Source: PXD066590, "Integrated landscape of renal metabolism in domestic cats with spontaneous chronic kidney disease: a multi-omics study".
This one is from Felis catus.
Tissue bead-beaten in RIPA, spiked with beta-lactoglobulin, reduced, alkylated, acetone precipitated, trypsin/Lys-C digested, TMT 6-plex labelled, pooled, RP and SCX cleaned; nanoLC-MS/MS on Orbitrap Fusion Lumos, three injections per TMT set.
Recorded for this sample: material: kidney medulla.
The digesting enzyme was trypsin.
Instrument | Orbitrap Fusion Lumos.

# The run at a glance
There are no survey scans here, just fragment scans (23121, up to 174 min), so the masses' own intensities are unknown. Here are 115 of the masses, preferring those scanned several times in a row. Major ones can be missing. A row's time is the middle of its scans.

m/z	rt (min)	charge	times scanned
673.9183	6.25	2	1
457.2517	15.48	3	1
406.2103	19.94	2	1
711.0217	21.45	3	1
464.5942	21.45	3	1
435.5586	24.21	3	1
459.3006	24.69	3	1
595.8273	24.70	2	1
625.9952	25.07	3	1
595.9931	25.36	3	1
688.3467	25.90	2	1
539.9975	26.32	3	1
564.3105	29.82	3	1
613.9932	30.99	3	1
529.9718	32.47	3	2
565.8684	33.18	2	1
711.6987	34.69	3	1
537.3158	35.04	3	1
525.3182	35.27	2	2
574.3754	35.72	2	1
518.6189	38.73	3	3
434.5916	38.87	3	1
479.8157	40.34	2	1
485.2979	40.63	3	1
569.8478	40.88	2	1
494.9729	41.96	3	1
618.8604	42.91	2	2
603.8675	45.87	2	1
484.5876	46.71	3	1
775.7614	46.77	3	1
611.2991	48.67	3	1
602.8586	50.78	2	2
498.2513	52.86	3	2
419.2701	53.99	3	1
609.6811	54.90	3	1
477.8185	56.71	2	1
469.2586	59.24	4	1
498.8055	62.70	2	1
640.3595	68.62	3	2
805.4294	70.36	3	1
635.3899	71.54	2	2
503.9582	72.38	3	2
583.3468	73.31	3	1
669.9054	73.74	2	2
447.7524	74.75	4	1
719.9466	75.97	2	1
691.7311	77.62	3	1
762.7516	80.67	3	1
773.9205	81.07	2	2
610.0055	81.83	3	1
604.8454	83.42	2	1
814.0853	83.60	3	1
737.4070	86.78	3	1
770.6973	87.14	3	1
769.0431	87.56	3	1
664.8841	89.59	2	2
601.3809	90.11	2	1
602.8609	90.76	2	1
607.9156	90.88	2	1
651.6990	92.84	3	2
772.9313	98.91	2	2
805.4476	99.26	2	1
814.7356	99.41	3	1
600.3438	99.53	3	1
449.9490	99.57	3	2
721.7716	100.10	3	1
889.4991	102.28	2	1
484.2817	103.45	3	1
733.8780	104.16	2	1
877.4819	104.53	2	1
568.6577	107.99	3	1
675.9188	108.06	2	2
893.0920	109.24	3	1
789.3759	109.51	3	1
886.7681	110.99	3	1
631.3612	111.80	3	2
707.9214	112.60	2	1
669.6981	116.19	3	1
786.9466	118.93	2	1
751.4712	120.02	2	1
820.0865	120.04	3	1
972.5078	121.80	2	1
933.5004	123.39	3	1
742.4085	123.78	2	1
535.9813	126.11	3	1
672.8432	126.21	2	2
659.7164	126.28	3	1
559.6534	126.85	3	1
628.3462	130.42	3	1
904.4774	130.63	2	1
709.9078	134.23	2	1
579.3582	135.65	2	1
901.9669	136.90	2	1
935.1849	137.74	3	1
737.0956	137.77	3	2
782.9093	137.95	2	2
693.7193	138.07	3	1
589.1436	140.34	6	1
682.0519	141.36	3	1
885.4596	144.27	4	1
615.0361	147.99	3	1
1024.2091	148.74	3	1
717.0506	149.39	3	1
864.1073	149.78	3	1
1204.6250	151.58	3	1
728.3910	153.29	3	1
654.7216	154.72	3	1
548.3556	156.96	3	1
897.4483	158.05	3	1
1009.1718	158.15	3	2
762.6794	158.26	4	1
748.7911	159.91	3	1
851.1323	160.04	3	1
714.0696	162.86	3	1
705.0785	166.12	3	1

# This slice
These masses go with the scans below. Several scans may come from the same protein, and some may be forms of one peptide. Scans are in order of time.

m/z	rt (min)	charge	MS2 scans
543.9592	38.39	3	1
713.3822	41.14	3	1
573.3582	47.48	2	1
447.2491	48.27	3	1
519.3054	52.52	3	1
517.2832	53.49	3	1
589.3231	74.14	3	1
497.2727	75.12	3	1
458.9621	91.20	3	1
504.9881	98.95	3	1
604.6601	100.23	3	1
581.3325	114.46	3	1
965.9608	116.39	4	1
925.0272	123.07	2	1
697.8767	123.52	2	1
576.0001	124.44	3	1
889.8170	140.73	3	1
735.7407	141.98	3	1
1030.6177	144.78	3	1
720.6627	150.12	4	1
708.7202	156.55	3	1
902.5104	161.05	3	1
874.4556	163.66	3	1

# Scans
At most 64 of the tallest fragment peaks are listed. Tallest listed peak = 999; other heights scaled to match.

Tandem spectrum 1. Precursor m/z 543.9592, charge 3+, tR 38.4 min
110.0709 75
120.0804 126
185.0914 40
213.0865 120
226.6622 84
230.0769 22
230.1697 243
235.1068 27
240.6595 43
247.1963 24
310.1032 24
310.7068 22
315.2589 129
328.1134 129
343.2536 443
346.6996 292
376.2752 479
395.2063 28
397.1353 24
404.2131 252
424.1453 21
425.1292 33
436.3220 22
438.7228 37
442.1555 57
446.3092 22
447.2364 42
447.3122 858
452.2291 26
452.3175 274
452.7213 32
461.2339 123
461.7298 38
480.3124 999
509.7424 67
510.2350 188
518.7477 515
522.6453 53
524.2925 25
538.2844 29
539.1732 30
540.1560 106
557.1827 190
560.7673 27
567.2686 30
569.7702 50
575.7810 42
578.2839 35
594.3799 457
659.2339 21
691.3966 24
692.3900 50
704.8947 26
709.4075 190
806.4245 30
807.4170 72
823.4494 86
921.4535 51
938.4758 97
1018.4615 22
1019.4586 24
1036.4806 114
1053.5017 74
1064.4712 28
Suggested sequence: (tmt)-LHPDDNDFAK(tmt)
Estimated confidence: 99%
What each peak is:
110.07	imm(H)
120.08	imm(F)
185.09	internal PD-CO
213.09	internal PD
230.08	internal DN
230.17	whole tag
240.66	b2^2
315.26	a1
328.11	internal PDD
343.25	b1
346.70	b4^2
376.28	y1
395.21	b5-H2O^2
404.21	b5^2
442.16	internal PDDN
447.31	y2
452.23	b6-H2O^2
452.32	a2
452.72	b6-NH3^2
461.23	b6^2
480.31	b2
509.74	b7-H2O^2
510.24	b7-NH3^2
518.75	b7^2
538.28	precursor-NH3^3
557.18	internal PDDND
567.27	y8-NH3^2
575.78	y8^2
594.38	y3
691.40	y4-H2O
692.39	b4
709.41	y4
806.42	y5-NH3
807.42	b5
823.45	y5
921.45	b6
938.48	y6
1019.46	b7-NH3
1036.48	b7
1053.50	y7

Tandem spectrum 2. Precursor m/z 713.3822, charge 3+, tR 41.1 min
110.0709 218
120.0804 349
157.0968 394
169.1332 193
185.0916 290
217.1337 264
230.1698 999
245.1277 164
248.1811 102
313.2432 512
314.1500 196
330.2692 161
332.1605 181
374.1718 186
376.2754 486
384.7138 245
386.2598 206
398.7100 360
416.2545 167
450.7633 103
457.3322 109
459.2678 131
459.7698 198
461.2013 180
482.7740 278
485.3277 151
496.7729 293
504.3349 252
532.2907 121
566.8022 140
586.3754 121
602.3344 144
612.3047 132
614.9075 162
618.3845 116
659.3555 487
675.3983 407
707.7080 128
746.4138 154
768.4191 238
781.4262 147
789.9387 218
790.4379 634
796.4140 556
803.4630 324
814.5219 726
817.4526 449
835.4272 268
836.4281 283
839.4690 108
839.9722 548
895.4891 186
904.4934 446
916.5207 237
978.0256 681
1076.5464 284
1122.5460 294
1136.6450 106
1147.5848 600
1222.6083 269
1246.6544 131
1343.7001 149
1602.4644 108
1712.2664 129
Suggested sequence: (tmt)-SIGNGHPVAC(cam)VATTQAVAR
Estimated confidence: 90%
What each peak is:
110.07	imm(H)
230.17	whole tag
416.25	y4
707.71	precursor-NH3^3
746.41	y7
817.45	y8
916.52	y9
1076.55	y10
1147.58	y11
1222.61	b10
1246.65	y12
1343.70	y13

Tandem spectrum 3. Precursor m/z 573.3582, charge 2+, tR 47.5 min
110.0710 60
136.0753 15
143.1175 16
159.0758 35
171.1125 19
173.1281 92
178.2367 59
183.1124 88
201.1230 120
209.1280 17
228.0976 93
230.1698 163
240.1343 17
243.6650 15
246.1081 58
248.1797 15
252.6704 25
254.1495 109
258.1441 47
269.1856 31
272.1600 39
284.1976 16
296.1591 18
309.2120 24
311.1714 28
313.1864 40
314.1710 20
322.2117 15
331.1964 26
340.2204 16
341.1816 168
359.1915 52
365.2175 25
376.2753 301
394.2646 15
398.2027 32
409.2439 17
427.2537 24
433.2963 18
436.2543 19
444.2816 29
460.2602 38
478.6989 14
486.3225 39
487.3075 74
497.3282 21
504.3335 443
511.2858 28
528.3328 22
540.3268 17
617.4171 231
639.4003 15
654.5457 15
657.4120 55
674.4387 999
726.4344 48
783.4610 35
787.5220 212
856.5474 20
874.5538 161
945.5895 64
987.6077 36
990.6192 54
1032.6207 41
Suggested sequence: ISASLGLQK(tmt)
Estimated confidence: 99%
What each peak is:
143.12	internal LG-CO
159.08	internal SA
171.11	internal LG
173.13	a2
183.11	b2-H2O
201.12	b2
228.10	internal SAS-H2O
230.17	whole tag
240.13	internal SLG-H2O
246.11	internal SAS
254.15	b3-H2O
258.14	internal SLG
272.16	b3
284.20	internal LGL
331.20	a4
341.18	b4-H2O
359.19	b4
376.28	y1
394.26	y5^2
486.32	y2-H2O
487.31	y2-NH3
504.33	y2
511.29	b6-H2O
617.42	y3
657.41	y4-NH3
674.44	y4
787.52	y5
856.55	y6-H2O
874.55	y6
945.59	y7
1032.62	y8

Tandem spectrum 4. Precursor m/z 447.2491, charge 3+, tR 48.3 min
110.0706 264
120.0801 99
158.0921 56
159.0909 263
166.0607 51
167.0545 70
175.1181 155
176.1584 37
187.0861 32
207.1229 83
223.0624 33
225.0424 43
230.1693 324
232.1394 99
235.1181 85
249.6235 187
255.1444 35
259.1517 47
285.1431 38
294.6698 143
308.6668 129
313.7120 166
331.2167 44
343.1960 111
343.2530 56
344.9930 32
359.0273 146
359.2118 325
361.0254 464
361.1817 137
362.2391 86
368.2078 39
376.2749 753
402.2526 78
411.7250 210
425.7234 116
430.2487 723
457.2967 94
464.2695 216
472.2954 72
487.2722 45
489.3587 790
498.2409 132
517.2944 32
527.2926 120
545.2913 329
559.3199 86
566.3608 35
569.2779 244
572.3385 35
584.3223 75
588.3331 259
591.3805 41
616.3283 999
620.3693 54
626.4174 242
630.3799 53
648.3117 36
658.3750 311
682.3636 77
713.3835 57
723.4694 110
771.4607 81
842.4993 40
Suggested sequence: (tmt)-EWLLAHEGR
Estimated confidence: 99%
What each peak is:
110.07	imm(H)
158.09	y1-NH3
159.09	imm(W)
175.12	y1
230.17	whole tag
232.14	y2
249.62	y4^2
285.14	y5^2
331.22	a1
359.21	b1
361.18	y3
498.24	y4
517.29	a2
545.29	b2
569.28	y5
630.38	a3
658.38	b3
682.36	y6
771.46	b4
842.50	b5
Looks chimeric with: (tmt)-EAWPHIK(tmt) (3+), giving y1 376.27, b2 430.25, y2 489.36, b3 616.33, y3 626.42, b4 713.38, y4 723.47

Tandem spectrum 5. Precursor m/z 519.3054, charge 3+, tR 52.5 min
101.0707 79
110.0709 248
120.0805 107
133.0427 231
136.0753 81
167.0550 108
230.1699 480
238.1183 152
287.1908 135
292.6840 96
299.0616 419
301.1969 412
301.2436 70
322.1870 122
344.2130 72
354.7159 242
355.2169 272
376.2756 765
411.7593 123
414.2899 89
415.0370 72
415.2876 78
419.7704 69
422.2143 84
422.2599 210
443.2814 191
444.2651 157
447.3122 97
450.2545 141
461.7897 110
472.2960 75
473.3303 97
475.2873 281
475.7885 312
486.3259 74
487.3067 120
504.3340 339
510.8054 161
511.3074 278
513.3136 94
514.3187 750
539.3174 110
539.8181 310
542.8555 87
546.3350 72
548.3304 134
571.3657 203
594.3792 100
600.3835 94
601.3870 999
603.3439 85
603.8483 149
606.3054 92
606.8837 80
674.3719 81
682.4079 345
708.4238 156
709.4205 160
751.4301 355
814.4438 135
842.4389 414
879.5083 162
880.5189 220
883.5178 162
Suggested sequence: (tmt)-NVAPAC(cam)LPQK(tmt)
Estimated confidence: 99%
What each peak is:
101.07	imm(Q)
133.04	imm(C(cam))
230.17	whole tag
292.68	y3-NH3^2
301.20	y3^2
344.21	b1
376.28	y1
415.29	a2
443.28	b2
486.33	a3
487.31	y2-NH3
504.33	y2
514.32	b3
601.39	y3
682.41	b5
814.44	a6
842.44	b6

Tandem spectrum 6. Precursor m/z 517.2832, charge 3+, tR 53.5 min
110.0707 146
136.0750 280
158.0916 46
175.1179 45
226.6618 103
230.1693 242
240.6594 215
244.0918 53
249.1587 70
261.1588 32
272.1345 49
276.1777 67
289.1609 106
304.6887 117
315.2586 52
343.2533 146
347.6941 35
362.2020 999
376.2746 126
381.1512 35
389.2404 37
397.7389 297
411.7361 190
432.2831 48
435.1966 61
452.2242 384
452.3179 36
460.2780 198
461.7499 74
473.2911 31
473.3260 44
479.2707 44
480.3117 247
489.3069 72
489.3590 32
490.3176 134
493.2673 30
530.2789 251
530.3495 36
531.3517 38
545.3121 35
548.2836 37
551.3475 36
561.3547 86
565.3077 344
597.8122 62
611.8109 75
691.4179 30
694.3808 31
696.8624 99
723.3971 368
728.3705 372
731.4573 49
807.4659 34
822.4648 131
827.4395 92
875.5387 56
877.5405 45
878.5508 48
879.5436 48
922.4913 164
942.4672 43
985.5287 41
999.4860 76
Suggested sequence: (tmt)-IHAGDVYLYGGR
Estimated confidence: 99%
What each peak is:
110.07	imm(H)
136.08	imm(Y)
158.09	y1-NH3
175.12	y1
230.17	whole tag
240.66	b2^2
244.09	internal AGD
272.13	y3-NH3
276.18	b3^2
289.16	y3
304.69	b4^2
315.26	a1
343.25	b1
362.20	b5^2
381.15	internal HAGD
411.74	b6^2
435.20	y4-NH3
452.22	y4
452.32	a2
480.31	b2
493.27	b7^2
548.28	y5-NH3
551.35	b3
565.31	y5
723.40	b5
728.37	y6
822.46	b6
827.44	y7
942.47	y8
985.53	b7
999.49	y9
Looks chimeric with: (tmt)-HQAQIDHYLGLANK(tmt) (4+), giving y1 376.27, y2 490.32, y3 561.35, b4 694.38, y5 731.46, b5 807.47, b6 922.49

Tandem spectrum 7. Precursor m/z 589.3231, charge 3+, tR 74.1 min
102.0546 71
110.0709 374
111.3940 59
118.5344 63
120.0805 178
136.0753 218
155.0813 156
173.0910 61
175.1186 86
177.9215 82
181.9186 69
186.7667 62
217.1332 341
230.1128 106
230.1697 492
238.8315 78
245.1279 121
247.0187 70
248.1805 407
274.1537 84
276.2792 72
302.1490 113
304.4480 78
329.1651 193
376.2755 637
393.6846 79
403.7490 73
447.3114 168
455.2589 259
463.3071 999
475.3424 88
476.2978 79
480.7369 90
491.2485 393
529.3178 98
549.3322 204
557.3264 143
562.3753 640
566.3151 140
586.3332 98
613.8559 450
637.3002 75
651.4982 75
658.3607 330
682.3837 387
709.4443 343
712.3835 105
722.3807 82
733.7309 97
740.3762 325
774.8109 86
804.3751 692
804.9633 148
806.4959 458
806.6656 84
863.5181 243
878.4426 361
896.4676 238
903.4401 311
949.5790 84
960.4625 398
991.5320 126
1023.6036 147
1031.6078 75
Suggested sequence: (tmt)-M(ox)NPSEVGPFVSK(tmt)
Estimated confidence: 99%
What each peak is:
102.05	imm(E)
120.08	imm(F)
230.17	whole tag
302.15	internal GPF
376.28	y1
403.75	y5^2
463.31	y2
491.25	b2
562.38	y3
709.44	y4
740.38	b5-CH4SO
804.38	b5
806.50	y5
863.52	y6
896.47	b7-CH4SO
903.44	b6
960.46	b7

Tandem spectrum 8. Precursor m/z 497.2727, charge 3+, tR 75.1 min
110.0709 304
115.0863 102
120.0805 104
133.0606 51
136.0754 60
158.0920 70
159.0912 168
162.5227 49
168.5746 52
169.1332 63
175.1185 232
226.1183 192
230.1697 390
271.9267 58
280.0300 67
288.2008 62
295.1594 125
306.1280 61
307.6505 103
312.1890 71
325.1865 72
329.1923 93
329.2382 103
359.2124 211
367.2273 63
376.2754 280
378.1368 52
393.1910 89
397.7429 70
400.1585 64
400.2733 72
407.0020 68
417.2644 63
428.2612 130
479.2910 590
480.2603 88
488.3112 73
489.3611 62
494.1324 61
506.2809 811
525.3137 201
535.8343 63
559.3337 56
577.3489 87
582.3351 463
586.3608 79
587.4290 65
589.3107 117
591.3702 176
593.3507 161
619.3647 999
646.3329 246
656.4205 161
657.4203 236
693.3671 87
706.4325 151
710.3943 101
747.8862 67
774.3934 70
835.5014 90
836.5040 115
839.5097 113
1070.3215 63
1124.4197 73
Suggested sequence: (tmt)-EFLPQGPVAM(ox)R
Estimated confidence: 99%
What each peak is:
120.08	imm(F)
158.09	y1-NH3
175.12	y1
230.17	whole tag
295.16	y5^2
325.19	internal GPVA
329.19	y3-CH4SO
359.21	b1
393.19	y3
428.26	y4-CH4SO
506.28	b2
525.31	y5-CH4SO
582.34	y6-CH4SO
589.31	y5
591.37	a3
619.36	b3
646.33	y6
710.39	y7-CH4SO
774.39	y7

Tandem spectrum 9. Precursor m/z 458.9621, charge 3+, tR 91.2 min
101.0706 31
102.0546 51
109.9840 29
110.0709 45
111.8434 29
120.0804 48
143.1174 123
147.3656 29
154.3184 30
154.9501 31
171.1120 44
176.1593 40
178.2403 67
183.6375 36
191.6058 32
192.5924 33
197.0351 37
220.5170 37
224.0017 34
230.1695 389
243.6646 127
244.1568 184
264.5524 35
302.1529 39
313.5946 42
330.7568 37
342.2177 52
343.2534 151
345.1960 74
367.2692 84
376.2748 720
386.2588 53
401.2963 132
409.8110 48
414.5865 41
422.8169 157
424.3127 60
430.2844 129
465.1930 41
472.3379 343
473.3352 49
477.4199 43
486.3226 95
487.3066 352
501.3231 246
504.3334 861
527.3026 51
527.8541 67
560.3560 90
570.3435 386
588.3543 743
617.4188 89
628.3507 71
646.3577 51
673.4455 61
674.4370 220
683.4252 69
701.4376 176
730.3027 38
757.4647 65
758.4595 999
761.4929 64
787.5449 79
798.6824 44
Relative to scan 3, this peptide measures about 229.16 Da heavier. Shared peaks include scan 3's y1, y2, y3 and y4. Moved by the same mass: scan 3's b2 to 430.28, b3 to 501.32, b4 to 588.35.
Suggested sequence: (tmt)-ISASLGLQK(tmt)
Estimated confidence: 99%
What each peak is:
101.07	imm(Q)
143.12	internal LG-CO
171.11	internal LG
230.17	whole tag
244.16	y2-NH3^2
343.25	b1
376.27	y1
430.28	b2
486.32	y2-H2O
487.31	y2-NH3
501.32	b3
504.33	y2
560.36	a4
570.34	b4-H2O
588.35	b4
617.42	y3
673.45	a5
674.44	y4
683.43	b5-H2O
701.44	b5
758.46	b6

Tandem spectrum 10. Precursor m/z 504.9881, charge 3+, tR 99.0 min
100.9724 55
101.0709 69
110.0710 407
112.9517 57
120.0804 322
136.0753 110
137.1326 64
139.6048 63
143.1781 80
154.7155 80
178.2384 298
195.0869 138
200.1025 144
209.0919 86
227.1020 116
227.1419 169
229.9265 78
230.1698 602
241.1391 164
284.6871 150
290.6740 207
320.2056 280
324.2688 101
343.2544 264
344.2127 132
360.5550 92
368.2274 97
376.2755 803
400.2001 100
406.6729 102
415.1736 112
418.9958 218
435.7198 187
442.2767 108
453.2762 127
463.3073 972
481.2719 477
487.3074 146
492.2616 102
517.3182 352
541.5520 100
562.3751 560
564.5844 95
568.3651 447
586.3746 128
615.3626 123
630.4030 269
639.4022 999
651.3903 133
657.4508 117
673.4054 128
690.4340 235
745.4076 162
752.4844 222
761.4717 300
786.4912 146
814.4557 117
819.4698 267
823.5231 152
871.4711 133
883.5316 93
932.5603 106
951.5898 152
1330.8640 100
Suggested sequence: (tmt)-IPQAIAQVSK(tmt)
Estimated confidence: 99%
What each peak is:
101.07	imm(Q)
230.17	whole tag
343.25	b1
376.28	y1
463.31	y2
562.38	y3
568.37	b3
639.40	b4
673.41	y4-NH3
690.43	y4
752.48	b5
761.47	y5
823.52	b6
951.59	b7

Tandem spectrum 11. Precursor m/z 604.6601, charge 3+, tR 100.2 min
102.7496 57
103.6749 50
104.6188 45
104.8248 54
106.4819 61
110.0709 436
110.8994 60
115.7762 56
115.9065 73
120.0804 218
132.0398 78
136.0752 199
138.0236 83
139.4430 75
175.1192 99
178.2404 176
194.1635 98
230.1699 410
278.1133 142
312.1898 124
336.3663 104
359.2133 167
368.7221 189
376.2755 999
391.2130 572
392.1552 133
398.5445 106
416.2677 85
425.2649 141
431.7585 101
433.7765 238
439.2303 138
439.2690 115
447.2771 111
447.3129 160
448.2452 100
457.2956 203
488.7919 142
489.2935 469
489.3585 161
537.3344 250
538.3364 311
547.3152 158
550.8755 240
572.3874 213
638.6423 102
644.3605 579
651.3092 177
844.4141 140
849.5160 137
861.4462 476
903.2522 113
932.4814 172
Suggested sequence: (tmt)-EWVHVAPLPDTYR
Estimated confidence: 99%
What each peak is:
110.07	imm(H)
136.08	imm(Y)
175.12	y1
230.17	whole tag
359.21	b1
391.21	b4^2
439.23	y3
644.36	b3
651.31	y5
844.41	y7-NH3
861.45	y7
932.48	y8

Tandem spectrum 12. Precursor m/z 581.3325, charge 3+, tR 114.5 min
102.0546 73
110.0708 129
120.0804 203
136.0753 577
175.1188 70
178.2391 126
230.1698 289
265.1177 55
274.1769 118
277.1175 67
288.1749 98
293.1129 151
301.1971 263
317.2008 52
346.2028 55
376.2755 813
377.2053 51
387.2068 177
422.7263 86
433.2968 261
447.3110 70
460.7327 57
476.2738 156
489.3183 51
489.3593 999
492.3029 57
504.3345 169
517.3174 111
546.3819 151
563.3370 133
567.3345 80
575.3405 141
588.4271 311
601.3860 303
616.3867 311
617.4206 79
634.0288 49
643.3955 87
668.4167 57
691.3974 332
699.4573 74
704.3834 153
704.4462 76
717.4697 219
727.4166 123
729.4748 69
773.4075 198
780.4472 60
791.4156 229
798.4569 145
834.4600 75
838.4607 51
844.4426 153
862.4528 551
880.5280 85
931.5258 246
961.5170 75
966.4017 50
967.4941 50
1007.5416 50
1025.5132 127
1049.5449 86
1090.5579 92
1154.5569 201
Suggested sequence: (tmt)-M(ox)VVESAYEVIK(tmt)
Estimated confidence: 99%
What each peak is:
102.05	imm(E)
136.08	imm(Y)
230.17	whole tag
265.12	internal YE-CO
293.11	internal YE
376.28	y1
377.21	b1
476.27	b2
489.36	y2
575.34	b3
588.43	y3
699.46	y4-H2O
704.38	b4
717.47	y4
727.42	b5-CH4SO
773.41	b5-H2O
791.42	b5
798.46	b6-CH4SO
834.46	a6
844.44	b6-H2O
862.45	b6
880.53	y5
961.52	b7-CH4SO
1025.51	b7
1090.56	b8-CH4SO
1154.56	b8

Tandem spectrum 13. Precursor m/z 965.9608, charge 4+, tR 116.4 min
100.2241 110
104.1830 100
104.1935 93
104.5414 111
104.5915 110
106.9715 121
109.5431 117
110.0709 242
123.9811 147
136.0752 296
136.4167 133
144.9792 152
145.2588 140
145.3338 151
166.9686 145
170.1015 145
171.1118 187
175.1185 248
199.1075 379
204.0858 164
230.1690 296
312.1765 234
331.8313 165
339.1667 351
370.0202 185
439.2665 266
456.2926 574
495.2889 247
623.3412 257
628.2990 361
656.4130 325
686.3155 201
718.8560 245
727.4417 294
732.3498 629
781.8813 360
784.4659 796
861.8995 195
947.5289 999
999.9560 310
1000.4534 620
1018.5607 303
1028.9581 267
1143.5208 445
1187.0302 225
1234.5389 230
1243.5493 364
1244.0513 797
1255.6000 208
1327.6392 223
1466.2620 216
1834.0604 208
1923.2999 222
Suggested sequence: (tmt)-AGHQLC(cam)ETEAHVC(cam)FEGLDSDPTGTAYGASIPLAR as its M+1 isotope
Estimated confidence: 90%
What each peak is:
110.07	imm(H)
136.08	imm(Y)
171.11	internal GL
175.12	y1
199.11	internal PT
230.17	whole tag
312.18	b4^2
439.27	y4-NH3
456.29	y4
495.29	b3
623.34	b4
628.30	b9^2
656.41	y6
727.44	y7
732.35	b11^2
781.88	b12^2
784.47	y8
861.90	b13^2
947.53	y9
999.96	b15^2
1000.45	b15^2 isotope
1018.56	y10
1234.54	b20-H2O^2
1243.55	b20^2
1244.05	b20^2 isotope
1255.60	b9

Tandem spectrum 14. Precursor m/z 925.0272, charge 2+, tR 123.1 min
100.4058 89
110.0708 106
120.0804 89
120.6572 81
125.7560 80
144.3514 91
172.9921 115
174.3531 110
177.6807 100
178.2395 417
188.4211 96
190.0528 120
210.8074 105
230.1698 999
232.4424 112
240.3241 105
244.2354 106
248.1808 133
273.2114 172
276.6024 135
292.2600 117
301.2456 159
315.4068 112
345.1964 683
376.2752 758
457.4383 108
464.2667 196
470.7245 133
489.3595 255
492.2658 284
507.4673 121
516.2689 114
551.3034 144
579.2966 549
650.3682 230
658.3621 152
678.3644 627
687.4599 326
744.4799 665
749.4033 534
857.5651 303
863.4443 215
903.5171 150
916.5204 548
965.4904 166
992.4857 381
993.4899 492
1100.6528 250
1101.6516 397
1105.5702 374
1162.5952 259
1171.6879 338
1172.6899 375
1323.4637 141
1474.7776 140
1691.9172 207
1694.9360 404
Suggested sequence: (tmt)-DFSVAGGELGPTLK(tmt)
Estimated confidence: 99%
What each peak is:
120.08	imm(F)
230.17	whole tag
345.20	b1
376.28	y1
464.27	a2
489.36	y2
492.27	b2
551.30	a3
579.30	b3
650.37	a4
678.36	b4
687.46	y4
744.48	y5
749.40	b5
857.57	y6
863.44	b7
916.52	precursor-NH3^2
992.49	b8
1100.65	y9
1105.57	b9
1162.60	b10
1171.69	y10
1172.69	y10 isotope

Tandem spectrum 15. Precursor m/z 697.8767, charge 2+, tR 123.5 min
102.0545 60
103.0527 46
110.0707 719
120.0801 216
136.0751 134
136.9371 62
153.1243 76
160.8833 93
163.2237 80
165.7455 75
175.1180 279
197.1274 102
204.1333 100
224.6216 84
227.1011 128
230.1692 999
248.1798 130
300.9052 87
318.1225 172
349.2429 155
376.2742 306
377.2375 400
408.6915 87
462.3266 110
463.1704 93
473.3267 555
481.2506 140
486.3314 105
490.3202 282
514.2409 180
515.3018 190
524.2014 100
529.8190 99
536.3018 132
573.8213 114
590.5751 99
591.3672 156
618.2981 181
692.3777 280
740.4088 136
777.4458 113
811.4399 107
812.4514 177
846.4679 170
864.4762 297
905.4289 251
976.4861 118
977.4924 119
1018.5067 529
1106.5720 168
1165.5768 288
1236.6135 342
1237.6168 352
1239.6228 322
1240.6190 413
Suggested sequence: (tmt)-FITWSPVC(cam)R
Estimated confidence: 99%
What each peak is:
120.08	imm(F)
175.12	y1
230.17	whole tag
318.12	y2-NH3
349.24	a1
377.24	b1
462.33	a2
490.32	b2
514.24	y4-NH3
591.37	b3
618.30	y5
777.45	b4
846.47	b5-H2O
864.48	b5
905.43	y7
1018.51	y8

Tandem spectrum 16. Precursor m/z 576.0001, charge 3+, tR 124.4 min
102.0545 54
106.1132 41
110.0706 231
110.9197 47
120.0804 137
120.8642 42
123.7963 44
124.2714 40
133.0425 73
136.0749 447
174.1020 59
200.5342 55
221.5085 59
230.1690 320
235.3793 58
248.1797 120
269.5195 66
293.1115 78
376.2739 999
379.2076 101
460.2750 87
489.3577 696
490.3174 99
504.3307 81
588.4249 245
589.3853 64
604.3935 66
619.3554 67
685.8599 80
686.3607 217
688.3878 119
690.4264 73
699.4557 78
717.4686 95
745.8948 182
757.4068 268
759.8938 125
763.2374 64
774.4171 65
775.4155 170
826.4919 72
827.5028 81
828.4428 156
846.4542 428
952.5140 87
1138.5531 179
Compared with scan 12, this peptide measures about 16.00 Da lighter. Shared peaks include that scan's y1, y2, y3 and y4. Moved by the same mass: that scan's b2 to 460.28, b4 to 688.39, b5 to 775.42, b6 to 846.45, b8 to 1138.55.
Suggested sequence: (tmt)-MVVESAYEVIK(tmt)
Estimated confidence: 99%
What each peak is:
102.05	imm(E)
136.07	imm(Y)
230.17	whole tag
293.11	internal YE
376.27	y1
460.28	b2
489.36	y2
588.42	y3
688.39	b4
699.46	y4-H2O
717.47	y4
757.41	b5-H2O
775.42	b5
828.44	b6-H2O
846.45	b6
1138.55	b8

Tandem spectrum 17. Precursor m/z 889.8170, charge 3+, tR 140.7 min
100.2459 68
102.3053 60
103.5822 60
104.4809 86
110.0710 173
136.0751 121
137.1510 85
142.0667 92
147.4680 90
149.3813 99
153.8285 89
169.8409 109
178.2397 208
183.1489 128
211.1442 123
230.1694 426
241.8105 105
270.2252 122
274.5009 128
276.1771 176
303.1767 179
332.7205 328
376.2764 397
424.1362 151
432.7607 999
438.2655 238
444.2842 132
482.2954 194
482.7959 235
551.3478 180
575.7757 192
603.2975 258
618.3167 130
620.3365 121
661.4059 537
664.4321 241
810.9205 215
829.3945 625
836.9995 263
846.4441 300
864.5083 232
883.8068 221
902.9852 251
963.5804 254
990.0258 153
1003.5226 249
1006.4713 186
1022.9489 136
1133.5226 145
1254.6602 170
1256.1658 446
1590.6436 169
Suggested sequence: (tmt)-DMAAFNDRPIIFALSNPTSK(tmt) as its M+1 isotope
Estimated confidence: 85%
Lower-ranked matches: something else, probability 15%
What each peak is:
230.17	whole tag
376.28	y1
575.78	b8^2
618.32	b4
661.41	y4
810.92	b12^2
837.00	y13^2
846.44	b13^2
883.81	precursor-NH3^3
902.99	b14^2
1003.52	b16^2
1133.52	b8-NH3

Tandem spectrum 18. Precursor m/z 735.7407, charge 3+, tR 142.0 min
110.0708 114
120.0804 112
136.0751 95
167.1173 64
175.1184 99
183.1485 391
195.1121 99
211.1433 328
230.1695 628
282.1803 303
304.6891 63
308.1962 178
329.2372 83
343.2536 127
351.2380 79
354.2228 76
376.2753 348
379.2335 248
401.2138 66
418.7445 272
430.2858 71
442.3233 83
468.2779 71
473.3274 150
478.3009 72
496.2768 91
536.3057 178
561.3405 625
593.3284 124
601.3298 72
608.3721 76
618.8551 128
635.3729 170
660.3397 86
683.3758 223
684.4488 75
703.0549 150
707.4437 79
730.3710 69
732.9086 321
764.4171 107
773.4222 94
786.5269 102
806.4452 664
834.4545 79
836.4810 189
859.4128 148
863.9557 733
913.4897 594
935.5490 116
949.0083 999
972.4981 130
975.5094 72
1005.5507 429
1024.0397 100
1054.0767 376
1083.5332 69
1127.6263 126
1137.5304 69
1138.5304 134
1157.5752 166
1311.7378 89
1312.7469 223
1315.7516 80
Suggested sequence: (tmt)-HQLVEVIGQLEESLPER
Estimated confidence: 90%
What each peak is:
110.07	imm(H)
175.12	y1
230.17	whole tag
304.69	b3^2
354.22	b4^2
401.21	y3
418.74	b5^2
468.28	b6^2
601.33	y5
608.37	b3
707.44	b4
730.37	y6
836.48	b5
859.41	y7
935.55	b6
972.50	y8
1083.53	y9-NH3
1157.58	y10

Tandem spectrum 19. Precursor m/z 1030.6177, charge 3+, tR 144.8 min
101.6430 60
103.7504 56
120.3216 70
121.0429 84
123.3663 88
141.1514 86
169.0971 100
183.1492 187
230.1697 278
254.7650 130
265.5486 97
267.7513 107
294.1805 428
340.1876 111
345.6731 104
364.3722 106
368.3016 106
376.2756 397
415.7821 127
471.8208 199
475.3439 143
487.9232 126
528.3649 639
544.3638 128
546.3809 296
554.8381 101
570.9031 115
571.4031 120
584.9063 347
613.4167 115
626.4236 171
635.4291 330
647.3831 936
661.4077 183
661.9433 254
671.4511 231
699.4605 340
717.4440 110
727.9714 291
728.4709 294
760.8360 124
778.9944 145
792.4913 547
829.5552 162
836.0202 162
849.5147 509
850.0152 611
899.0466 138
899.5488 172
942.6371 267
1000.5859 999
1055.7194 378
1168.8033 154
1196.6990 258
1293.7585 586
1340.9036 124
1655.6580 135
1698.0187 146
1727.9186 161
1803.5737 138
Suggested sequence: (tmt)-LK(tmt)EIIITAGGENVPPVPIEDAVK(tmt)
Estimated confidence: 99%
What each peak is:
230.17	whole tag
294.18	internal VPP
340.19	internal PIE
376.28	y1
471.82	b4^2
475.34	y2
528.36	b5^2
546.38	y3
584.91	b6^2
626.42	b7-H2O^2
635.43	b7^2
647.38	y10^2
661.41	y4
661.94	b8-H2O^2
699.46	b9^2
727.97	b10^2
728.47	b10^2 isotope
792.49	b11^2
829.56	b3
849.51	b12^2
850.02	b12^2 isotope
899.05	b13^2
899.55	b13^2 isotope
942.64	b4
1000.59	y7
1055.72	b5
1168.80	b6
1196.70	y9
1293.76	y10
1698.02	b12

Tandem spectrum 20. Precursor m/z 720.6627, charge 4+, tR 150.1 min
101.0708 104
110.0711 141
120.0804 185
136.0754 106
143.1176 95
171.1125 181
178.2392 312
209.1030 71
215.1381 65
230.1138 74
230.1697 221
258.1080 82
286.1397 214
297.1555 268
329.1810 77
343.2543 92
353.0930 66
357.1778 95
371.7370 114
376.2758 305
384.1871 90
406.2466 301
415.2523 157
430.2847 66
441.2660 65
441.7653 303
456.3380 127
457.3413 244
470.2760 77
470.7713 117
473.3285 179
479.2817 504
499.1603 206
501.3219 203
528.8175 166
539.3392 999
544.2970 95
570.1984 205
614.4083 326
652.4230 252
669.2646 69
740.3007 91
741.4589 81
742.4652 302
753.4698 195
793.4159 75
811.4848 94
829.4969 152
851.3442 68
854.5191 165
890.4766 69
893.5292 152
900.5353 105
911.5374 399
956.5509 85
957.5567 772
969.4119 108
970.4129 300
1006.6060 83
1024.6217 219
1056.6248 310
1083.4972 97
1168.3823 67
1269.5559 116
Suggested sequence: (tmt)-ISALQSAGVVVSMSPAQLGTTIYK(tmt)
Estimated confidence: 99%
What each peak is:
101.07	imm(Q)
136.08	imm(Y)
143.12	internal LG-CO
171.11	internal LG
215.14	internal TI
230.17	whole tag
297.16	internal PAQ
329.18	internal LQS
343.25	b1
376.28	y1
384.19	internal SPAQ
430.28	b2
473.33	a3
501.32	b3
539.34	y2
614.41	b4
652.42	y3
742.47	b5
753.47	y4
811.48	b6-H2O
829.50	b6
854.52	y5
893.53	y6-H2O
900.54	b7
911.54	y6
957.56	b8
1006.61	y7-H2O
1024.62	y7
1056.62	b9

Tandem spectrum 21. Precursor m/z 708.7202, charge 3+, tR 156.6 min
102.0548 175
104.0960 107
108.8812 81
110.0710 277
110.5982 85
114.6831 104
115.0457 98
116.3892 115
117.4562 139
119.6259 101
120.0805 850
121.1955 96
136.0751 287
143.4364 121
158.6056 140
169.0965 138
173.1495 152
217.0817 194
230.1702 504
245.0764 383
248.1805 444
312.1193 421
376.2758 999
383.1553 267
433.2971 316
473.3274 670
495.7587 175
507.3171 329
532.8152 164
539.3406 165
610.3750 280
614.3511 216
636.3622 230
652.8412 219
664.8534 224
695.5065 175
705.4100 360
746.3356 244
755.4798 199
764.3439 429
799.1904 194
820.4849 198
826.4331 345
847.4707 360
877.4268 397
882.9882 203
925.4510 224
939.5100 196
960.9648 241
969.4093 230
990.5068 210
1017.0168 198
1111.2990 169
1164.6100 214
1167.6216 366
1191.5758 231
Suggested sequence: (tmt)-C(cam)SDATLLSNLLAEMK(tmt)
Estimated confidence: 99%
What each peak is:
102.05	imm(E)
230.17	whole tag
376.28	y1
507.32	y2
636.36	y3
746.34	b5-H2O
764.34	b5
820.48	y5
877.43	b6
990.51	b7
1191.58	b9

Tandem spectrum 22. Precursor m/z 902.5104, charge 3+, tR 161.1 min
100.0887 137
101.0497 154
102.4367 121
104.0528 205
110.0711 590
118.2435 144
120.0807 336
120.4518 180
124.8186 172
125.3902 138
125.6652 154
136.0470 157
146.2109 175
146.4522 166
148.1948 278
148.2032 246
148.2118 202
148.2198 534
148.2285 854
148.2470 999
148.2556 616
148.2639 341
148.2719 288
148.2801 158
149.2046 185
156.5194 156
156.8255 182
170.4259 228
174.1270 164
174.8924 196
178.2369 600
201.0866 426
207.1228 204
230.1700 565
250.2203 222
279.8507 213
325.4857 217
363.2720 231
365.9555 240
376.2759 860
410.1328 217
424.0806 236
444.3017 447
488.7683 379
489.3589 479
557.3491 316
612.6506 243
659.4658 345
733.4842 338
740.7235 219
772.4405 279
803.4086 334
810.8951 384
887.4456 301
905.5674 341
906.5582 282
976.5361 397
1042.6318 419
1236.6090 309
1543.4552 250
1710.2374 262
Suggested sequence: (tmt)-DIVSQFGMETVILHTALMLK(tmt) as its M+1 isotope
Estimated confidence: 90%
What each peak is:
104.05	imm(M)
110.07	imm(H)
120.08	imm(F)
230.17	whole tag
376.28	y1
489.36	y2
557.35	b3
733.48	y4
772.44	b5
905.57	y6
976.54	b7
1042.63	y7
1236.61	b9

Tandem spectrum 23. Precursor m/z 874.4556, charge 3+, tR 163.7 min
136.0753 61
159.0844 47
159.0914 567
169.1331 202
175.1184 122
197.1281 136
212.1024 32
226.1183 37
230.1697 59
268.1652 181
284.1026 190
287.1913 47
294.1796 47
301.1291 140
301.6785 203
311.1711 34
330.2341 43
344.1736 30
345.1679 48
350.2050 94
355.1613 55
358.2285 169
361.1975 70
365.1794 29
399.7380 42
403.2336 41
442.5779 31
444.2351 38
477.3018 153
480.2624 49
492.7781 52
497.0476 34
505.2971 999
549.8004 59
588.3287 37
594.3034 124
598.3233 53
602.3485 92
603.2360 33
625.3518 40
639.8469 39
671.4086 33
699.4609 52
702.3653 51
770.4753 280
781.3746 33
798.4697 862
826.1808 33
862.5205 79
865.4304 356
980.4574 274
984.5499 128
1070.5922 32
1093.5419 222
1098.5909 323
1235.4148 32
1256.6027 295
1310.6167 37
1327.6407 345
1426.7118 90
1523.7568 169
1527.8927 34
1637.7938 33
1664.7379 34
Suggested sequence: (tmt)-GAFPPVWNPVAYLDYNNLWR
Estimated confidence: 99%
What each peak is:
136.08	imm(Y)
159.09	imm(W)
169.13	internal PV-CO
175.12	y1
197.13	internal PV
212.10	internal NP
230.17	whole tag
268.17	internal PVA
287.19	b1
294.18	internal PPV
301.13	internal WN
311.17	internal NPV
330.23	a2
344.17	y2-NH3
358.23	b2
361.20	y2
477.30	a3
480.26	internal PPVW
505.30	b3
588.33	y4
594.30	internal PPVWN
602.35	b4
702.37	y5
770.48	a6
798.47	b6
865.43	y6
980.46	y7
984.55	b7
1070.59	a8
1093.54	y8
1098.59	b8
1256.60	y9
1310.62	y10-NH3
1327.64	y10
1426.71	y11
1523.76	y12
1637.79	y13

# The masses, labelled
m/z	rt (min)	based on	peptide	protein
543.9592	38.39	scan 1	(tmt)-LHPDDNDFAK(tmt)	Lipocalin/cytosolic fatty-acid binding domain-containing protein (A0ABI7VUI2)
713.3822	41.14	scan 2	(tmt)-SIGNGHPVAC(cam)VATTQAVAR	PHYKPL
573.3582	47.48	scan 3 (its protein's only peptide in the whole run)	ISASLGLQK(tmt)	MAC-inhibitory protein (A0ABI7Z3H5) (rests on one peptide)
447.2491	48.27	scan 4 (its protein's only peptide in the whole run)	(tmt)-EWLLAHEGR	Methylated-DNA--protein-cysteine methyltransferase (A0ABI7X4X2) (rests on one peptide)
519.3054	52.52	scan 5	(tmt)-NVAPAC(cam)LPQK(tmt)	F10
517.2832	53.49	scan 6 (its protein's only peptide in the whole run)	(tmt)-IHAGDVYLYGGR	Peptidase S1 domain-containing protein (A0ABI7WDS7) (rests on one peptide)
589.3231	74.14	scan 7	(tmt)-M(ox)NPSEVGPFVSK(tmt)	AUH
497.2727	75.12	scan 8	(tmt)-EFLPQGPVAM(ox)R	AUH
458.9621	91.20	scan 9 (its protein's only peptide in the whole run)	(tmt)-ISASLGLQK(tmt)	MAC-inhibitory protein (A0ABI7Z3H5) (rests on one peptide)
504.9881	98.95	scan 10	(tmt)-IPQAIAQVSK(tmt)	NDUFA9
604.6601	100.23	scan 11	(tmt)-EWVHVAPLPDTYR	PHYKPL
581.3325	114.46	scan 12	(tmt)-M(ox)VVESAYEVIK(tmt)	LDHB
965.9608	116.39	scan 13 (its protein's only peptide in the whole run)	(tmt)-AGHQLC(cam)ETEAHVC(cam)FEGLDSDPTGTAYGASIPLAR as its M+1 isotope	SUOX (rests on one peptide)
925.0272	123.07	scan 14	(tmt)-DFSVAGGELGPTLK(tmt)	ACSBG1
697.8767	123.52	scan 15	(tmt)-FITWSPVC(cam)R	GPX1
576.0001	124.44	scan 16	(tmt)-MVVESAYEVIK(tmt)	LDHB
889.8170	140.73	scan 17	(tmt)-DMAAFNDRPIIFALSNPTSK(tmt) as its M+1 isotope	ME1
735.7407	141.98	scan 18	(tmt)-HQLVEVIGQLEESLPER	SYNM
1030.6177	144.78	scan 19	(tmt)-LK(tmt)EIIITAGGENVPPVPIEDAVK(tmt)	ACSBG1
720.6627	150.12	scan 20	(tmt)-ISALQSAGVVVSMSPAQLGTTIYK(tmt)	SUCLG1
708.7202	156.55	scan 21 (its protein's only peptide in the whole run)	(tmt)-C(cam)SDATLLSNLLAEMK(tmt)	AP3D1 (rests on one peptide)
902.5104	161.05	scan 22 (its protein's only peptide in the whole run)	(tmt)-DIVSQFGMETVILHTALMLK(tmt) as its M+1 isotope	DENND10 (rests on one peptide)
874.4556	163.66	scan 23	(tmt)-GAFPPVWNPVAYLDYNNLWR	MAOA

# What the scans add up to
- Scans 2 and 11: 2 peptides of 5-phosphohydroxy-L-lysine phospho-lyase (PHYKPL, A0ABI7ZHG5). These scans cover residues 290-302 and 406-424 of its 577 residues.
- Scans 7 and 8: 2 peptides of AU RNA binding methylglutaconyl-CoA hydratase (AUH, A0ABI7WX74). These scans cover residues 149-160 and 277-287 of its 339 residues.
- Scans 14 and 19: 2 peptides of Long-chain-fatty-acid--CoA ligase ACSBG1 (ACSBG1, A0ABI7Z3X1). These scans cover residues 634-656 and 756-769 of its 792 residues.